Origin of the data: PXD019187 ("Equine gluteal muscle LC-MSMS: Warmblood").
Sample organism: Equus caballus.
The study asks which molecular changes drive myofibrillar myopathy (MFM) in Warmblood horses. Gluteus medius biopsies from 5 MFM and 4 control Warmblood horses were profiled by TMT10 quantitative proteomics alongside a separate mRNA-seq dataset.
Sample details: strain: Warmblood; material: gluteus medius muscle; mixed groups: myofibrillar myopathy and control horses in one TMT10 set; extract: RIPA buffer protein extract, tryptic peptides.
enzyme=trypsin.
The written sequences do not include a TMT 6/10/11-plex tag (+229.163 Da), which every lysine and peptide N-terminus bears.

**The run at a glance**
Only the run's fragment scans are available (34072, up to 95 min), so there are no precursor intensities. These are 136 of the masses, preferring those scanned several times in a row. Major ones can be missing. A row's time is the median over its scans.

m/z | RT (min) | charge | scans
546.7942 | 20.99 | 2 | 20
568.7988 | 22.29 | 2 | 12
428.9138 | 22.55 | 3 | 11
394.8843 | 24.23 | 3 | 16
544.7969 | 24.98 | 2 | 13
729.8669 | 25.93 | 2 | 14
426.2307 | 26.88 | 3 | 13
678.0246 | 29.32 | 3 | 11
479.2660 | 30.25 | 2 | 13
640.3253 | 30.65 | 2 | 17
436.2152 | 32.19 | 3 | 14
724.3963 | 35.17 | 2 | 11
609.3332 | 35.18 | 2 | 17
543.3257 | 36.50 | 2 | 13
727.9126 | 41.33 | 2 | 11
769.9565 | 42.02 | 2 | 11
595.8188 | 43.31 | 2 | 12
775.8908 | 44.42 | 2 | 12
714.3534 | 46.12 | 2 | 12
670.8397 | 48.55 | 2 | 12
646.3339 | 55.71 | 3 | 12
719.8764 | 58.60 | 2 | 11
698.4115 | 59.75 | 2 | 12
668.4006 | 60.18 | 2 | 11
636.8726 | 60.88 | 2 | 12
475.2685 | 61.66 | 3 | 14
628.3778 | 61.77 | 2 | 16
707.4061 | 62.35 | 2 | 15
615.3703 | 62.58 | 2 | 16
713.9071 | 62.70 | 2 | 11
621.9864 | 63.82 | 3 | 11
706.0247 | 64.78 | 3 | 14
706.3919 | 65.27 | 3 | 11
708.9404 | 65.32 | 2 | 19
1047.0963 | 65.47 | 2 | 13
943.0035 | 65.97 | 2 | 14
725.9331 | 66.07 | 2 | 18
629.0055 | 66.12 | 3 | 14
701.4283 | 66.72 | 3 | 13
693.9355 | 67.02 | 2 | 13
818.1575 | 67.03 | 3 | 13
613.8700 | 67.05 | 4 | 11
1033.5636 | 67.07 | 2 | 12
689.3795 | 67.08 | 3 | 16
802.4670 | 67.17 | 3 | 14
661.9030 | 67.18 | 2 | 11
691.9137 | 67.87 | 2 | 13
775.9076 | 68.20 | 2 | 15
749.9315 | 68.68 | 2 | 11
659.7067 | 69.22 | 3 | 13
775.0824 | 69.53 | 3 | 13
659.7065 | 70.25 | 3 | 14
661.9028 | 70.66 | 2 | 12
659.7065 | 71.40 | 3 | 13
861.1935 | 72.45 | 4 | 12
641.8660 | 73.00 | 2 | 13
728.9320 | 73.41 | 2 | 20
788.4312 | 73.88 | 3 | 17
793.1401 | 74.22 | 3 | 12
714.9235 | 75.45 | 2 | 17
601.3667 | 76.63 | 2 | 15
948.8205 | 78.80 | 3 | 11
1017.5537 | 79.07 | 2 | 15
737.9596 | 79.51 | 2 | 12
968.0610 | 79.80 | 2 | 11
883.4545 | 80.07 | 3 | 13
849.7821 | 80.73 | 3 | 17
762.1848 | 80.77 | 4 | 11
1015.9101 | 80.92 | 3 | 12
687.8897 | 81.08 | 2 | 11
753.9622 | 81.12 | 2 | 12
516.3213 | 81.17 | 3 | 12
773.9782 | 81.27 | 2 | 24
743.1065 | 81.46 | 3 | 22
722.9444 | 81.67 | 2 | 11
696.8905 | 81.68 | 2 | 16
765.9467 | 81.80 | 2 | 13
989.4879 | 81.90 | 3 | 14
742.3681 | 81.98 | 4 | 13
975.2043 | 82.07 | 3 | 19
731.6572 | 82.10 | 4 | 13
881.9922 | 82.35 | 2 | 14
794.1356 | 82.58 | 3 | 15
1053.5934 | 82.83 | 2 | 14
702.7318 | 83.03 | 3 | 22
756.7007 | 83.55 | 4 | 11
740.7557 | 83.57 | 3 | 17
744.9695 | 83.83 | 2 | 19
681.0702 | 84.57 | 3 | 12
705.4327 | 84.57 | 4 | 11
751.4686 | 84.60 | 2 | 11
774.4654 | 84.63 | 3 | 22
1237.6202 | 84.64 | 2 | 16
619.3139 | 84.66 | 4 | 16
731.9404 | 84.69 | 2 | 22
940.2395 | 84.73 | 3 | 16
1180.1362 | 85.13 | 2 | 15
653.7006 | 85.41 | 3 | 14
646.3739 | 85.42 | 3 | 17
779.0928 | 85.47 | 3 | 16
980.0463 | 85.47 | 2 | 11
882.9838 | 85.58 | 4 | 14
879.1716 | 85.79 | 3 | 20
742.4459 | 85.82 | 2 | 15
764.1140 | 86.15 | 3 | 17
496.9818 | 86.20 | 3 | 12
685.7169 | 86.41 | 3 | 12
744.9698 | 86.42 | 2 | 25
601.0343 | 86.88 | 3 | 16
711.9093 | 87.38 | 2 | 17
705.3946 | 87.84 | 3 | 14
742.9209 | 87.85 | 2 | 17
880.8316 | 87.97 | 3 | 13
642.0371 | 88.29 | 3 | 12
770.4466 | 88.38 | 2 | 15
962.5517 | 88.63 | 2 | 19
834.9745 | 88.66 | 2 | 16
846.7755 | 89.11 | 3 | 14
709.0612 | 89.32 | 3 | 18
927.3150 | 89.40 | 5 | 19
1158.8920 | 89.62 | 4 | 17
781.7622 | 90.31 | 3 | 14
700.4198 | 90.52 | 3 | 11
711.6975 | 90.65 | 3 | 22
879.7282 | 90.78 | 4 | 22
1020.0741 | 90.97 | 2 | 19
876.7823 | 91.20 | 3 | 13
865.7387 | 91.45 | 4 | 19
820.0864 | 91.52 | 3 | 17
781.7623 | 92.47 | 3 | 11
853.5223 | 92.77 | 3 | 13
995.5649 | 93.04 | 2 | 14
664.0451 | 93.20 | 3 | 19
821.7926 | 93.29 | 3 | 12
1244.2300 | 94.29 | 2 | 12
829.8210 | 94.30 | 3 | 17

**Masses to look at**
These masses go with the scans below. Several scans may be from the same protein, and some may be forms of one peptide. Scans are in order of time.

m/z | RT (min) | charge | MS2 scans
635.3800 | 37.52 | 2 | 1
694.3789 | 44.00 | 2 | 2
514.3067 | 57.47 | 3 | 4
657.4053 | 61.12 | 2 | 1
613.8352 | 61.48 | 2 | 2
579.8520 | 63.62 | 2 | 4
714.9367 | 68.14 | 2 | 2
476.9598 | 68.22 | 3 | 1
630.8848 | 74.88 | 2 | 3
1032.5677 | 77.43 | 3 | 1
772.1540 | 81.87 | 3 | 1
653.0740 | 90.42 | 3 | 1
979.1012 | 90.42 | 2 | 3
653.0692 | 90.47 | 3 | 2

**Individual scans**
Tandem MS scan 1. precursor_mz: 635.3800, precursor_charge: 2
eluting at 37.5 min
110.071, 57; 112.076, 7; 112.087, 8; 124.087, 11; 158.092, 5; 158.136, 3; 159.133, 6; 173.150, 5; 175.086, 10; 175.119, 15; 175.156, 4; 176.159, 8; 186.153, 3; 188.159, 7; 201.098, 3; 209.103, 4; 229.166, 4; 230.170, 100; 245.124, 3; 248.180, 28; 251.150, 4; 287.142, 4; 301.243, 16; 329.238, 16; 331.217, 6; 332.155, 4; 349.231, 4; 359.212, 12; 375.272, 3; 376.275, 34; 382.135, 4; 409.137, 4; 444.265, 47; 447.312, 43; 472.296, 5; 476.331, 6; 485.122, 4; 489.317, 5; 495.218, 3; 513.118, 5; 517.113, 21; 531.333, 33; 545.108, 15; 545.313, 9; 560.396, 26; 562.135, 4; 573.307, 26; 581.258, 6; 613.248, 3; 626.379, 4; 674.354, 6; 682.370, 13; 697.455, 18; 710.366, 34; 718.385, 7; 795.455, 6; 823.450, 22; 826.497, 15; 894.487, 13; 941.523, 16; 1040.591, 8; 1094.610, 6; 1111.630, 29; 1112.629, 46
Sequence: VDEHLAK (confidence 98%)
Identified fragments: immonium H = 110.071, cleaved tag = 230.170, int HL = 251.150, a1 = 301.243, b1 = 329.238, y4 2+ = 349.231, y1 = 376.275, int DEH = 382.135, b2 = 444.265, y2 = 447.312, int DEHL = 495.218, a3 = 545.313, y3 = 560.396, b3 = 573.307, precursor-H2O 2+ = 626.379, a4 = 682.370, y4 = 697.455, b4 = 710.366, a5 = 795.455, b5 = 823.450, y5 = 826.497, b6 = 894.487, y6 = 941.523

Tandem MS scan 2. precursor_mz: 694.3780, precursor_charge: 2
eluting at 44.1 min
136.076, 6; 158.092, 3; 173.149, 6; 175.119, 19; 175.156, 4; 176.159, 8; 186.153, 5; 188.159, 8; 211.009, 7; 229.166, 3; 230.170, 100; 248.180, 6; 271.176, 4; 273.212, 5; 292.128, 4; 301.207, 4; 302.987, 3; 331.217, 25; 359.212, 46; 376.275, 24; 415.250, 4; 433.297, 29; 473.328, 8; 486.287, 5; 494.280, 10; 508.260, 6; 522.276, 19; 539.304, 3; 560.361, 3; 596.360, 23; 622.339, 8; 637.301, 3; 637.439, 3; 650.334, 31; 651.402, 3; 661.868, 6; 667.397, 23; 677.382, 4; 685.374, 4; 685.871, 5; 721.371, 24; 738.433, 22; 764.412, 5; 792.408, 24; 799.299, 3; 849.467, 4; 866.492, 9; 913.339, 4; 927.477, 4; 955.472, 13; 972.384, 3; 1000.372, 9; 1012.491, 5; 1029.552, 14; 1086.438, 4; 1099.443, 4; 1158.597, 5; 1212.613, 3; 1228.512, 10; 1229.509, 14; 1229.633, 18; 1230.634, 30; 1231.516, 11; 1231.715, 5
Sequence: EYQAAYGK (confidence 99%)
Identified fragments: immonium Y = 136.076, cleaved tag = 230.170, int YQ = 292.128, a1 = 331.217, b1 = 359.212, y1 = 376.275, y2 = 433.297, a2 = 494.280, b2 = 522.276, y3 = 596.360, a3 = 622.339, b3 = 650.334, y4 = 667.397, precursor-H2O 2+ = 685.374, precursor-NH3 2+ = 685.871, b4 = 721.371, y5 = 738.433, a5 = 764.412, b5 = 792.408, y6-NH3 = 849.467, y6 = 866.492, a6 = 927.477, b6 = 955.472, b7 = 1012.491, y7 = 1029.552

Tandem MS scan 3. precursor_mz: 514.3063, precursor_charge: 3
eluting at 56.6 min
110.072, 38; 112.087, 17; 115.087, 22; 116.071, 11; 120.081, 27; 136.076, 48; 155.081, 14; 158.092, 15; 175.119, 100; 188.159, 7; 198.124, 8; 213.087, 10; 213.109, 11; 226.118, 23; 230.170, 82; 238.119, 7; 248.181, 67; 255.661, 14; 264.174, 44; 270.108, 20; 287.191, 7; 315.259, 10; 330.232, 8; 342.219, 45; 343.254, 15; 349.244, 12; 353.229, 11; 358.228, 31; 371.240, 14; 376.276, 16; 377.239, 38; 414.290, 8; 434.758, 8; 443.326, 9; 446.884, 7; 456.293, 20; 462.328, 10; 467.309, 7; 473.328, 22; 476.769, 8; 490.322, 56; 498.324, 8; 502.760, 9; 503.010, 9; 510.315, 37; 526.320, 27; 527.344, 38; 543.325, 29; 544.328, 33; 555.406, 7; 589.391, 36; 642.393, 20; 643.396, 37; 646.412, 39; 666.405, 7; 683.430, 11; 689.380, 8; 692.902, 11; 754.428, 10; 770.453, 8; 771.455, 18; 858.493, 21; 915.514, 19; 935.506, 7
Sequence: not identified

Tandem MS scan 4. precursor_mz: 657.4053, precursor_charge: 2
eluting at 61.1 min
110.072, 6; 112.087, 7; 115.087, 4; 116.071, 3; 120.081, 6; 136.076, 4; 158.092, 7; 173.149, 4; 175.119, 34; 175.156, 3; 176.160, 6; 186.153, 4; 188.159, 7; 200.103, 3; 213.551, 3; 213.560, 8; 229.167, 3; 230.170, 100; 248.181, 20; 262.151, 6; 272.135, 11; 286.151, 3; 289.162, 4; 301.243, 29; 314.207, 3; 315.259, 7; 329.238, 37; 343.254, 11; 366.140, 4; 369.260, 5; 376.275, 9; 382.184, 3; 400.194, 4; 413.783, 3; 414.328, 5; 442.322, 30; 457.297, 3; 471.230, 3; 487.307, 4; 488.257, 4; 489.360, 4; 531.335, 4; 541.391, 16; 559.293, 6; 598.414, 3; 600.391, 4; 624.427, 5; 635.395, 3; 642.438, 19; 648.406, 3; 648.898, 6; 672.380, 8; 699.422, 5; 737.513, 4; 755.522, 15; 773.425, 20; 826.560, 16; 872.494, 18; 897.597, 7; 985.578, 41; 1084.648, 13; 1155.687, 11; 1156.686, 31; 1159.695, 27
Sequence: VLVTLAAQNR (confidence 99%)
Identified fragments: immonium R-NH3 = 112.087, y1-NH3 = 158.092, y1 = 175.119, int AQ = 200.103, cleaved tag = 230.170, y2-NH3 = 272.135, y2 = 289.162, a1 = 301.243, int LVT = 314.207, b1 = 329.238, y3-NH3 = 400.194, a2 = 414.328, b2 = 442.322, y4-NH3 = 471.230, y4 = 488.257, b3 = 541.391, y5 = 559.293, b4-H2O = 624.427, b4 = 642.438, precursor-H2O 2+ = 648.406, precursor-NH3 2+ = 648.898, y6 = 672.380, b5-H2O = 737.513, b5 = 755.522, y7 = 773.425, b6 = 826.560, y8 = 872.494, b7 = 897.597, y9 = 985.578

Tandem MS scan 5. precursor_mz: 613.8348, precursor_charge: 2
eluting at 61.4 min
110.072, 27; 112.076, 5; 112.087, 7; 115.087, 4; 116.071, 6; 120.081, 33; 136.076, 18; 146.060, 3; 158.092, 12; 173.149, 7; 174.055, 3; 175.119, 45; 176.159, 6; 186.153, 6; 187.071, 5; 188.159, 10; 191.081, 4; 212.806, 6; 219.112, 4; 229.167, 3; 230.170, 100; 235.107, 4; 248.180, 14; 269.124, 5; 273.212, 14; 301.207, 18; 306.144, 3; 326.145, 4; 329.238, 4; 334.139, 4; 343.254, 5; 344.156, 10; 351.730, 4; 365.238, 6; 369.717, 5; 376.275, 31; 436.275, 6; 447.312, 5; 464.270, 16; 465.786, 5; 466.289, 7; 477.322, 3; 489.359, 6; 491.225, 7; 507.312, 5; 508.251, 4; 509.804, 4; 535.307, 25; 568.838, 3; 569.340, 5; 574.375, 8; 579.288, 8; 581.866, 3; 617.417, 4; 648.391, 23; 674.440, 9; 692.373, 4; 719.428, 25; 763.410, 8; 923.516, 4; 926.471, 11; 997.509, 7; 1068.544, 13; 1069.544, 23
Sequence: AYALAFGER (confidence 99%)
Identified fragments: immonium R-NH3 = 112.087, immonium F = 120.081, immonium Y = 136.076, y1-NH3 = 158.092, y1 = 175.119, int GE = 187.071, int AF = 219.112, cleaved tag = 230.170, int YA = 235.107, a1 = 273.212, b1 = 301.207, int FGE = 334.139, y3-NH3 = 344.156, a2 = 436.275, b2 = 464.270, y4-NH3 = 491.225, a3 = 507.312, y4 = 508.251, b3 = 535.307, y5 = 579.288, b4 = 648.391, y6 = 692.373, b5 = 719.428, y7 = 763.410, b7 = 923.516, y8 = 926.471

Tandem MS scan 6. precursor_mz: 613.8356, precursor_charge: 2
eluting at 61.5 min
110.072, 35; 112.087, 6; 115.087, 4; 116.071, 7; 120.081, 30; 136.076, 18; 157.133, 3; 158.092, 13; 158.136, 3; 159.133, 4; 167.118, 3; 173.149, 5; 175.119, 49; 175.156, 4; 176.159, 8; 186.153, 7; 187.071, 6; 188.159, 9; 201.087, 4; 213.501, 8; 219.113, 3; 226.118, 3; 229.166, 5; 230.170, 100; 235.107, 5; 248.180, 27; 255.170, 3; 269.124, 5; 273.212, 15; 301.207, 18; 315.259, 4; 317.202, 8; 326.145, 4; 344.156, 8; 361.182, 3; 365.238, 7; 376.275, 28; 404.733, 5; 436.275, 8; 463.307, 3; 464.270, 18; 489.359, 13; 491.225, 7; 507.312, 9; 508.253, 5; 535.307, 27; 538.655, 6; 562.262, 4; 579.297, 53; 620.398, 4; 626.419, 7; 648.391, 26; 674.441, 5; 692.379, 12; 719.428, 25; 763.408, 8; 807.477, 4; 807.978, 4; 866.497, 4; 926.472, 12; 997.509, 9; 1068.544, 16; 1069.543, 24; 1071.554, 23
The same precursor as scan 5 and at about the same time. The peaks in common include that scan's b2, b3, b4, b5, y1, y4, y7 and y8.
Sequence: AYALAFGER (confidence 99%)
Identified fragments: immonium R-NH3 = 112.087, immonium F = 120.081, immonium Y = 136.076, y1-NH3 = 158.092, y1 = 175.119, int GE = 187.071, int AF = 219.113, cleaved tag = 230.170, int YA = 235.107, a1 = 273.212, b1 = 301.207, y3-NH3 = 344.156, y3 = 361.182, a2 = 436.275, b2 = 464.270, y4-NH3 = 491.225, a3 = 507.312, y4 = 508.253, b3 = 535.307, y5-NH3 = 562.262, a4 = 620.398, b4 = 648.391, b5 = 719.428, y7 = 763.408, b6 = 866.497, y8 = 926.472

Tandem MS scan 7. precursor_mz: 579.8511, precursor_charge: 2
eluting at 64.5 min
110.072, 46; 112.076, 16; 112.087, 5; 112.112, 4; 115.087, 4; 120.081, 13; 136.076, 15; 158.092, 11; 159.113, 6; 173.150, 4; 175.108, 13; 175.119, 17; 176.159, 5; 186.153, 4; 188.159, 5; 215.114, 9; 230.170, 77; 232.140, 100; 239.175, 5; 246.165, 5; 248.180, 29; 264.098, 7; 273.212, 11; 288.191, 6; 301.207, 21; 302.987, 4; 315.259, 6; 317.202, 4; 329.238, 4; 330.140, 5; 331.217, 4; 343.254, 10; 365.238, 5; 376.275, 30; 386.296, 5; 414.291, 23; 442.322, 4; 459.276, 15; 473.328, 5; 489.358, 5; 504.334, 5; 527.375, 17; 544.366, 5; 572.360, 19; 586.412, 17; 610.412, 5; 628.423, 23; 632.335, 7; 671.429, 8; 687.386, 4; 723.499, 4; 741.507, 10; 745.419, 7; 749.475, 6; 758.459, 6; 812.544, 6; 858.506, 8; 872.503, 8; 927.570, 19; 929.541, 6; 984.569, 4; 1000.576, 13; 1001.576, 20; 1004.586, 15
Sequence: ALLTLADGR (confidence 99%)
Identified fragments: immonium R-NH3 = 112.087, y1-NH3 = 158.092, y1 = 175.119, y2-NH3 = 215.114, cleaved tag = 230.170, y2 = 232.140, a1 = 273.212, b1 = 301.207, y3-NH3 = 330.140, a2 = 386.296, b2 = 414.291, b3 = 527.375, b4-H2O = 610.412, b4 = 628.423, y6 = 632.335, b5-H2O = 723.499, b5 = 741.507, y7 = 745.419, b6 = 812.544, y8 = 858.506, b7 = 927.570

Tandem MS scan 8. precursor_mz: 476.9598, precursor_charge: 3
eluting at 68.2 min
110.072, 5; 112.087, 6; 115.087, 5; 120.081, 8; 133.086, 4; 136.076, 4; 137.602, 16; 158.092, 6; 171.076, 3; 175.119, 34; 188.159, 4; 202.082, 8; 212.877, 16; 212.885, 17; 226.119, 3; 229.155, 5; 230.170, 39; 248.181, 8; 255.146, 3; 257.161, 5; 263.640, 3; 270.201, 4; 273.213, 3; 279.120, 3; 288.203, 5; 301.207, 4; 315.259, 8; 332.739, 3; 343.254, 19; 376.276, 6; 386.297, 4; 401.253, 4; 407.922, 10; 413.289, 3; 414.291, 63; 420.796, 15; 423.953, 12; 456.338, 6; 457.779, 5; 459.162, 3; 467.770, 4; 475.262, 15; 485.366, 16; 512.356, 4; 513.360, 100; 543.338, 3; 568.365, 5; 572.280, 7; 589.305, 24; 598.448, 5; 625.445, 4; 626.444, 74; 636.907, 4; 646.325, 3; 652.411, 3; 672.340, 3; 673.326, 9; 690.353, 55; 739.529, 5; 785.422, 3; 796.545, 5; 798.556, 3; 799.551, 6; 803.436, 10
Sequence: LAVLITNSNVR (confidence 99%)
Identified fragments: immonium R-NH3 = 112.087, y1-NH3 = 158.092, y1 = 175.119, int NS = 202.082, cleaved tag = 230.170, y2-NH3 = 257.161, a1 = 315.259, b1 = 343.254, a2 = 386.297, b2 = 414.291, y4 = 475.262, a3 = 485.366, b3 = 513.360, y5-NH3 = 572.280, y5 = 589.305, a4 = 598.448, b4 = 626.444, y6-H2O = 672.340, y6-NH3 = 673.326, y6 = 690.353, b5 = 739.529, y7-H2O = 785.422, y7 = 803.436

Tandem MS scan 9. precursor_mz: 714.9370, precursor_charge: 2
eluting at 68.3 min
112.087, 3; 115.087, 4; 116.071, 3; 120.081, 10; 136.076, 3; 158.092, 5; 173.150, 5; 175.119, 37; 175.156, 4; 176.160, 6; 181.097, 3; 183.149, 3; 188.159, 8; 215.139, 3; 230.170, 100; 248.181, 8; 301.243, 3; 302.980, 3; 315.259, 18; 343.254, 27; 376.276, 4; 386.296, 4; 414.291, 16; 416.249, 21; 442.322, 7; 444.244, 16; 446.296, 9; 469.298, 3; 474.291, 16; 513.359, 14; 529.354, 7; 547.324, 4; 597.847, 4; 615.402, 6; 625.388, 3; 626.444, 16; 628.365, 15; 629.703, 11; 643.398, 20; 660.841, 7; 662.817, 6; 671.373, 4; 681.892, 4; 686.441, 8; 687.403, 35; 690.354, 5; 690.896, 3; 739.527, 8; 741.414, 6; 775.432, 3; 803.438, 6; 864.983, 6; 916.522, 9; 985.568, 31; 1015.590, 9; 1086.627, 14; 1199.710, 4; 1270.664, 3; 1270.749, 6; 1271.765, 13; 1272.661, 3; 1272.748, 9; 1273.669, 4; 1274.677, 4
Same neutral mass as scan 8, in a different charge state and at about the same time. Shared peaks include scan 8's b1, b2, b3, b4, b5, y1, y6 and y7.
Sequence: LAVLITNSNVR (confidence 99%)
Identified fragments: immonium R-NH3 = 112.087, y1-NH3 = 158.092, y1 = 175.119, cleaved tag = 230.170, a1 = 315.259, b1 = 343.254, a2 = 386.296, b2 = 414.291, b3 = 513.359, b4 = 626.444, y6 = 690.354, b5 = 739.527, y7 = 803.438, y8 = 916.522, y9 = 1015.590, y10 = 1086.627

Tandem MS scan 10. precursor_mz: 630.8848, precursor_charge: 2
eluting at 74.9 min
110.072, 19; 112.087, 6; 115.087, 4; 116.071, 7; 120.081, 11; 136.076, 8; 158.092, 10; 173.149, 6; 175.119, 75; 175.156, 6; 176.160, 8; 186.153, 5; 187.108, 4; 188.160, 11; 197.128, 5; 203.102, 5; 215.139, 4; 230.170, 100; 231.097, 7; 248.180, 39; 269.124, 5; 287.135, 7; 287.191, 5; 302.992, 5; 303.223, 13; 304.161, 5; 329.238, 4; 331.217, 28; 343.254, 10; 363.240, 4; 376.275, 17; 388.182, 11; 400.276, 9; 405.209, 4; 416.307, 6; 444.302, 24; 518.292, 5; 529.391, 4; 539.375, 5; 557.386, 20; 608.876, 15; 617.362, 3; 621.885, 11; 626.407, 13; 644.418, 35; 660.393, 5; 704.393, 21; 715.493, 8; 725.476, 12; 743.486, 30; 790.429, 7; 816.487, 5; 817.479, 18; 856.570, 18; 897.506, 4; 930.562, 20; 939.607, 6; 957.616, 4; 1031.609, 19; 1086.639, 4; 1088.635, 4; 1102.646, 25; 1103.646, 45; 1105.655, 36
Sequence: TLISVLTER (confidence 99%)
Identified fragments: immonium R-NH3 = 112.087, y1-NH3 = 158.092, y1 = 175.119, int SV = 187.108, int LT-H2O = 197.128, int TE-CO = 203.102, int LT = 215.139, cleaved tag = 230.170, int TE = 231.097, y2-NH3 = 287.135, a1 = 303.223, y2 = 304.161, b1 = 331.217, y3-NH3 = 388.182, y3 = 405.209, a2 = 416.307, b2 = 444.302, y4 = 518.292, a3 = 529.391, b3-H2O = 539.375, b3 = 557.386, y5 = 617.362, precursor-H2O 2+ = 621.885, b4-H2O = 626.407, b4 = 644.418, y6 = 704.393, a5 = 715.493, b5-H2O = 725.476, b5 = 743.486, y7 = 817.479, b6 = 856.570, y8 = 930.562, b7-H2O = 939.607, b7 = 957.616

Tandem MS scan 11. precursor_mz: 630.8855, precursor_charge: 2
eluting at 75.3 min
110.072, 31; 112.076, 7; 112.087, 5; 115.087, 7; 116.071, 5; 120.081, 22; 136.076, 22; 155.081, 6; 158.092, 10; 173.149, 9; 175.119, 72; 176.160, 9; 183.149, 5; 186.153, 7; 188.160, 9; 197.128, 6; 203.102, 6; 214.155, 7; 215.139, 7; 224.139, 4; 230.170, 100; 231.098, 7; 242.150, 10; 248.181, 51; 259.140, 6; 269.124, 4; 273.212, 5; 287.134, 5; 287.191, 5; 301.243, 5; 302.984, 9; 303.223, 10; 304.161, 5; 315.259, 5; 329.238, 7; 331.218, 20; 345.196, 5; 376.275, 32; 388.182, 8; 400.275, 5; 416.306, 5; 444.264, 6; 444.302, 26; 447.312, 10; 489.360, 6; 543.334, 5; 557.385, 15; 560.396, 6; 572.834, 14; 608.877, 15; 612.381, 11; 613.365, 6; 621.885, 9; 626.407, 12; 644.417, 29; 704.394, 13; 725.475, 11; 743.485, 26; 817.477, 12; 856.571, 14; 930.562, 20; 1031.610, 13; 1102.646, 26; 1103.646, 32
The same precursor as scan 10 and at about the same time. The peaks in common include scan 10's b4, b5, b6, y1, y2, y6, y7 and y8.
Sequence: TLISVLTER (confidence 99%)
Identified fragments: immonium R-NH3 = 112.087, y1-NH3 = 158.092, y1 = 175.119, cleaved tag = 230.170, y2-NH3 = 287.134, a1 = 303.223, y2 = 304.161, b1 = 331.218, y3-NH3 = 388.182, a2 = 416.306, b2 = 444.302, b3 = 557.385, precursor-H2O 2+ = 621.885, b4-H2O = 626.407, b4 = 644.417, y6 = 704.394, b5-H2O = 725.475, b5 = 743.485, y7 = 817.477, b6 = 856.571, y8 = 930.562

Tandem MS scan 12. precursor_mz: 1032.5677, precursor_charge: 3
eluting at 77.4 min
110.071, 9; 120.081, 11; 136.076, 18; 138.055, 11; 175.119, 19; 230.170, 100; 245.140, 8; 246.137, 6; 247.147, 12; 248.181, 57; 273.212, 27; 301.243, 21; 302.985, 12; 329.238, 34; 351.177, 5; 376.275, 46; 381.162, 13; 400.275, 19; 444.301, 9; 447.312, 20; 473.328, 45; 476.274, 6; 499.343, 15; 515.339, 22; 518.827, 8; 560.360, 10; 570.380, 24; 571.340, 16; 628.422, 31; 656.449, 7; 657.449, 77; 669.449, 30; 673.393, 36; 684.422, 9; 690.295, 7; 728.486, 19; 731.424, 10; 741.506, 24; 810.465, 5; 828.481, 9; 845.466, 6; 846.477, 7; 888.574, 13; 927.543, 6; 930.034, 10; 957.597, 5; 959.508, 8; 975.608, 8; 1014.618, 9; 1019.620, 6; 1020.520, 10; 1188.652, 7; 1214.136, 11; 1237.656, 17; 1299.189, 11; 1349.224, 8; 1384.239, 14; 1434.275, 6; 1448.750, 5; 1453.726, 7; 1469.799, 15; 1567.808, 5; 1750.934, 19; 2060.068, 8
Sequence: VAVAVPNRPPDAILTDTTSLNQAALYR (confidence 90%)
Identified fragments: immonium Y = 136.076, y1 = 175.119, cleaved tag = 230.170, a1 = 301.243, b1 = 329.238, b2 = 400.275, b3 = 499.343, b8 2+ = 518.827, b4 = 570.380, b5 = 669.449, b11 2+ = 673.393, b16 2+ = 930.034, b8-NH3 = 1019.620, y22 2+ = 1214.136, y11 = 1237.656, y24 2+ = 1299.189, y26 2+ = 1384.239, y13 = 1453.726, y16 = 1750.934, y19 = 2060.068

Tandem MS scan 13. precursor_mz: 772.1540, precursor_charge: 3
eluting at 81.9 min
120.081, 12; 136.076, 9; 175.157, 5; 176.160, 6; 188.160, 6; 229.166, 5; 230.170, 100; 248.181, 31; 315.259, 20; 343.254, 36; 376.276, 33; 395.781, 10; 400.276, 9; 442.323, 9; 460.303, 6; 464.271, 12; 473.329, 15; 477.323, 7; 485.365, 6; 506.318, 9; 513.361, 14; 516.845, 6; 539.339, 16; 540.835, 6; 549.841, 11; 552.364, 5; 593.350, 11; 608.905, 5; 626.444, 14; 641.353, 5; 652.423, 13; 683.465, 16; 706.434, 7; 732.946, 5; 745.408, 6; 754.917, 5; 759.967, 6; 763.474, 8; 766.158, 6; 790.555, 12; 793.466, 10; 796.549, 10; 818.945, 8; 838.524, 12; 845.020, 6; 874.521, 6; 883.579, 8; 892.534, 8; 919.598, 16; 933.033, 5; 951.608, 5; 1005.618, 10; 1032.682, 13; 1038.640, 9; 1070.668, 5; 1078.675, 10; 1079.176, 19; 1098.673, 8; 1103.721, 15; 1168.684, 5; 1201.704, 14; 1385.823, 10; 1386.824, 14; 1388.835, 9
Sequence: LGLLGLSNTLAIEGKK (confidence 99%)
Identified fragments: cleaved tag = 230.170, a1 = 315.259, b1 = 343.254, y1 = 376.276, y3 2+ = 395.781, b2 = 400.276, y4 2+ = 460.303, a3 = 485.365, b3 = 513.361, y5 2+ = 516.845, y6 2+ = 552.364, y7 2+ = 608.905, b4 = 626.444, b5 = 683.465, y10 2+ = 759.967, precursor-H2O 3+ = 766.158, y3 = 790.555, b6 = 796.549, y12 2+ = 845.020, b7 = 883.579, y4 = 919.598, y5 = 1032.682, b9 = 1098.673, y6 = 1103.721
Looks chimeric with: LYSLSVLYK, charge 2, m/z 772.47; its peaks: b2 = 506.318, y2 = 539.339, b3 = 593.350, y3 = 652.423, b4 = 706.434, b5 = 793.466, y5 = 838.524, b6 = 892.534, y6 = 951.608, b7 = 1005.618, y7 = 1038.640, b8 = 1168.684, y8 = 1201.704

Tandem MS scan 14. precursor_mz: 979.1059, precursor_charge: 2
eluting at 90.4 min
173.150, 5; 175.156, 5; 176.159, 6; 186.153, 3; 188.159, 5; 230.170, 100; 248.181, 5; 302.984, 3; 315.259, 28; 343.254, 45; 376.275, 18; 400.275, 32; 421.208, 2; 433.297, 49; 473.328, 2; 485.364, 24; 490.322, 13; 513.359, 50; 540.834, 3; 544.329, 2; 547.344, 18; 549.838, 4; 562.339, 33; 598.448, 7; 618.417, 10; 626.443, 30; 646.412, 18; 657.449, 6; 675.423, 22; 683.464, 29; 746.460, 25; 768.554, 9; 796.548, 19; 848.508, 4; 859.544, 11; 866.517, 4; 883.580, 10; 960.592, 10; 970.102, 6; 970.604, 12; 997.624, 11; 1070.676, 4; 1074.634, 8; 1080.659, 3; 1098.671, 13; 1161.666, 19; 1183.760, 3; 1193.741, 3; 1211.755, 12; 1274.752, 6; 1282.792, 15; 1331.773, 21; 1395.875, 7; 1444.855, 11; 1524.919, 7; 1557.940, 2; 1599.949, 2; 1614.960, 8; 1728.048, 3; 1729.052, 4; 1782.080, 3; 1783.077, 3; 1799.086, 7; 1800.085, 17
Compared with scan 13, this peptide measures about 357.24 Da lighter. Shared peaks include that scan's b2, b3, b4, b5, b6, b7, b9 and y1. Moved by the same mass: scan 13's y5 to 675.423 (y4 here).
Sequence: LGLLGLSNTLAIEGK (confidence 99%)
Identified fragments: cleaved tag = 230.170, a1 = 315.259, b1 = 343.254, y1 = 376.275, b2 = 400.275, y2 = 433.297, a3 = 485.364, b3 = 513.359, y3-H2O = 544.329, y3 = 562.339, a4 = 598.448, b4 = 626.443, y4 = 675.423, b5 = 683.464, y5 = 746.460, a6 = 768.554, b6 = 796.548, y6 = 859.544, b7 = 883.580, y7 = 960.592, precursor-H2O 2+ = 970.102, precursor-H2O 2+ M+1 = 970.604, b8 = 997.624, a9 = 1070.676, y8 = 1074.634, b9-H2O = 1080.659, b9 = 1098.671, y9 = 1161.666, a10 = 1183.760, b10-H2O = 1193.741, b10 = 1211.755, y10 = 1274.752, b11 = 1282.792, y11 = 1331.773, b12 = 1395.875, y12 = 1444.855, b13 = 1524.919, y13 = 1557.940, y14 = 1614.960

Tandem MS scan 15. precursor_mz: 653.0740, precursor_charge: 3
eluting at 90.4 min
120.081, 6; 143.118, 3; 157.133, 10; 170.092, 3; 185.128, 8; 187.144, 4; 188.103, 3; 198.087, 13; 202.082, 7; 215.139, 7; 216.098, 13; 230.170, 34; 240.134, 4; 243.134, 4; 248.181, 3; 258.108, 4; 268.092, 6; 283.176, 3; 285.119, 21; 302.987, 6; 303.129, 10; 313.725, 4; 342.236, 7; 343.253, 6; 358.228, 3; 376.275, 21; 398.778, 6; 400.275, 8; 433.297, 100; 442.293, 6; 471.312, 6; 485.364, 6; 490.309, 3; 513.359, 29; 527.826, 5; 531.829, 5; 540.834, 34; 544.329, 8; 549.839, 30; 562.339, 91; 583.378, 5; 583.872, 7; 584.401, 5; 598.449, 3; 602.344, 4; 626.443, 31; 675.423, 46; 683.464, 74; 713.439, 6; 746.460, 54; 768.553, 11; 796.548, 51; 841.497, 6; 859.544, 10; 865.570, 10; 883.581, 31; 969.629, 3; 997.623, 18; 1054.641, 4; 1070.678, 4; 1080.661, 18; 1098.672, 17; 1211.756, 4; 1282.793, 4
Same neutral mass as scan 14, in a different charge state and at about the same time. The peaks in common include scan 14's b10, b11, y1, y2, y3, y4, y5 and y6.
Sequence: LGLLGLSNTLAIEGK (confidence 99%)
Identified fragments: int LA-CO = 157.133, int LA = 185.128, int TL-CO = 187.144, int NT-CO = 188.103, int NT-H2O = 198.087, int SN = 202.082, int TL = 215.139, int NT = 216.098, cleaved tag = 230.170, int IE = 243.134, int SNT-H2O = 285.119, int SNT = 303.129, b1 = 343.253, y1 = 376.275, b2 = 400.275, y2 = 433.297, a3 = 485.364, b3 = 513.359, y3-H2O = 544.329, y3 = 562.339, a4 = 598.449, b4 = 626.443, y4 = 675.423, b5 = 683.464, y5 = 746.460, a6 = 768.553, b6 = 796.548, y6 = 859.544, b7-H2O = 865.570, b7 = 883.581, a8 = 969.629, b8 = 997.623, a9 = 1070.678, b9-H2O = 1080.661, b9 = 1098.672, b10 = 1211.756, b11 = 1282.793

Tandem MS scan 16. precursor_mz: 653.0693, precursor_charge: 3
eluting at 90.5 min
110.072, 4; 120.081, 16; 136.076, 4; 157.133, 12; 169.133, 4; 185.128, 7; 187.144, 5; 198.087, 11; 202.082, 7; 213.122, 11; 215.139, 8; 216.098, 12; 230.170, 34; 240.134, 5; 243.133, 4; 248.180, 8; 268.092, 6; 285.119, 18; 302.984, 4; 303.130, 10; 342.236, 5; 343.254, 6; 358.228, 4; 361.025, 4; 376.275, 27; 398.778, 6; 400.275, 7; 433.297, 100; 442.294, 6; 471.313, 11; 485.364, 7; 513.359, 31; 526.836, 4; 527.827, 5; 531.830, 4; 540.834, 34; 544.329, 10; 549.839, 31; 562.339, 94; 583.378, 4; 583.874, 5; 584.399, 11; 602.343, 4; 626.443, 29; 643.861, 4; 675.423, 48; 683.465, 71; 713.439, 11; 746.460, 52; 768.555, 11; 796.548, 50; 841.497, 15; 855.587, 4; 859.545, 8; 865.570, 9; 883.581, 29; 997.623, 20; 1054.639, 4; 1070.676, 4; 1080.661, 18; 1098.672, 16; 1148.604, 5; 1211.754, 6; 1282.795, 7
Same neutral mass as scan 14, in a different charge state and at about the same time. Recurring here: scan 14's b10, b11, y1, y2, y3, y4, y5 and y6.
Sequence: LGLLGLSNTLAIEGK (confidence 99%)
Identified fragments: int LA-CO = 157.133, int LA = 185.128, int TL-CO = 187.144, int NT-H2O = 198.087, int SN = 202.082, int TL = 215.139, int NT = 216.098, cleaved tag = 230.170, int IE = 243.133, int SNT-H2O = 285.119, int SNT = 303.130, b1 = 343.254, y1 = 376.275, b2 = 400.275, y2 = 433.297, a3 = 485.364, b3 = 513.359, y3-H2O = 544.329, y3 = 562.339, b4 = 626.443, y4 = 675.423, b5 = 683.465, y5 = 746.460, a6 = 768.555, b6 = 796.548, a7 = 855.587, y6 = 859.545, b7-H2O = 865.570, b7 = 883.581, b8 = 997.623, a9 = 1070.676, b9-H2O = 1080.661, b9 = 1098.672, b10 = 1211.754, b11 = 1282.795

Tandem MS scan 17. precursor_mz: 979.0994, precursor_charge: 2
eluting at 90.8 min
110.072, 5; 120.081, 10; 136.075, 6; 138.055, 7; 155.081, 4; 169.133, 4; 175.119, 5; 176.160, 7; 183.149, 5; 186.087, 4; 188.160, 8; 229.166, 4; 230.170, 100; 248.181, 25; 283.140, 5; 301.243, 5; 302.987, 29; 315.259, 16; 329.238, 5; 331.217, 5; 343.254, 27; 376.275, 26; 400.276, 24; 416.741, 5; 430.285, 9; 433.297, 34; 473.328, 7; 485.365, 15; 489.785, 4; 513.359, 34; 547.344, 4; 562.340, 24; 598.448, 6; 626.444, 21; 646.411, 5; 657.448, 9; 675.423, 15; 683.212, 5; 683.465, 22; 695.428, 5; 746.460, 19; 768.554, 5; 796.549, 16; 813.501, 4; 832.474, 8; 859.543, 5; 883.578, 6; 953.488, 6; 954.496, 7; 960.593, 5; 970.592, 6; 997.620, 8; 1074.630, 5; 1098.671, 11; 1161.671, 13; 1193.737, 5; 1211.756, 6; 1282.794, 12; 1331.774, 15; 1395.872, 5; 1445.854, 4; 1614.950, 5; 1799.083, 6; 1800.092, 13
Same neutral mass as scan 16, at another charge and at about the same time. Recurring here: scan 16's b10, b11, y1, y2, y3, y4, y5 and y6.
Sequence: LGLLGLSNTLAIEGK (confidence 99%)
Identified fragments: cleaved tag = 230.170, a1 = 315.259, b1 = 343.254, y1 = 376.275, b2 = 400.276, y2 = 433.297, a3 = 485.365, b3 = 513.359, y3 = 562.340, a4 = 598.448, b4 = 626.444, y4 = 675.423, b5 = 683.465, y5 = 746.460, a6 = 768.554, b6 = 796.549, y6 = 859.543, b7 = 883.578, y7 = 960.593, precursor-NH3 2+ = 970.592, b8 = 997.620, y8 = 1074.630, b9 = 1098.671, y9 = 1161.671, b10-H2O = 1193.737, b10 = 1211.756, b11 = 1282.794, y11 = 1331.774, b12 = 1395.872, y14 = 1614.950

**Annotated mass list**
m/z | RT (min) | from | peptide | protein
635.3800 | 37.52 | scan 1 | VDEHLAK | ANXA3
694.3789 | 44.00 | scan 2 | EYQAAYGK | ANXA3
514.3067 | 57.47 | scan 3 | not assigned | -
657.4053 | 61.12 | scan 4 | VLVTLAAQNR | TBRG4
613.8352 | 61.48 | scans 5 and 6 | AYALAFGER | HSD17B4
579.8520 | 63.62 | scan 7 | ALLTLADGR | ANXA3
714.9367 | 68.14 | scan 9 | LAVLITNSNVR | GALK1
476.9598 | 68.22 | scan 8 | LAVLITNSNVR | GALK1
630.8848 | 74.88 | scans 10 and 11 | TLISVLTER | ANXA3
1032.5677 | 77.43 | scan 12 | VAVAVPNRPPDAILTDTTSLNQAALYR | HSD17B4
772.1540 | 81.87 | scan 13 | LGLLGLSNTLAIEGKK | HSD17B4
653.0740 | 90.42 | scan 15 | LGLLGLSNTLAIEGK | HSD17B4
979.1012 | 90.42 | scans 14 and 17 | LGLLGLSNTLAIEGK | HSD17B4
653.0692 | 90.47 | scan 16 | LGLLGLSNTLAIEGK | HSD17B4

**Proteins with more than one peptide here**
- Scans 1, 2, 7, 10 and 11: 4 peptides of Annexin (ANXA3, A0A9L0RNG0). These scans cover residues 40-48, 59-66, 155-163 and 170-176 of its 333 residues.
- Scans 5, 6, 12, 13, 14, 15, 16 and 17: 4 peptides of Peroxisomal multifunctional enzyme type 2 (HSD17B4, A0A3Q2LE65). These scans cover residues 139-147, 284-299 and 570-596 of its 826 residues.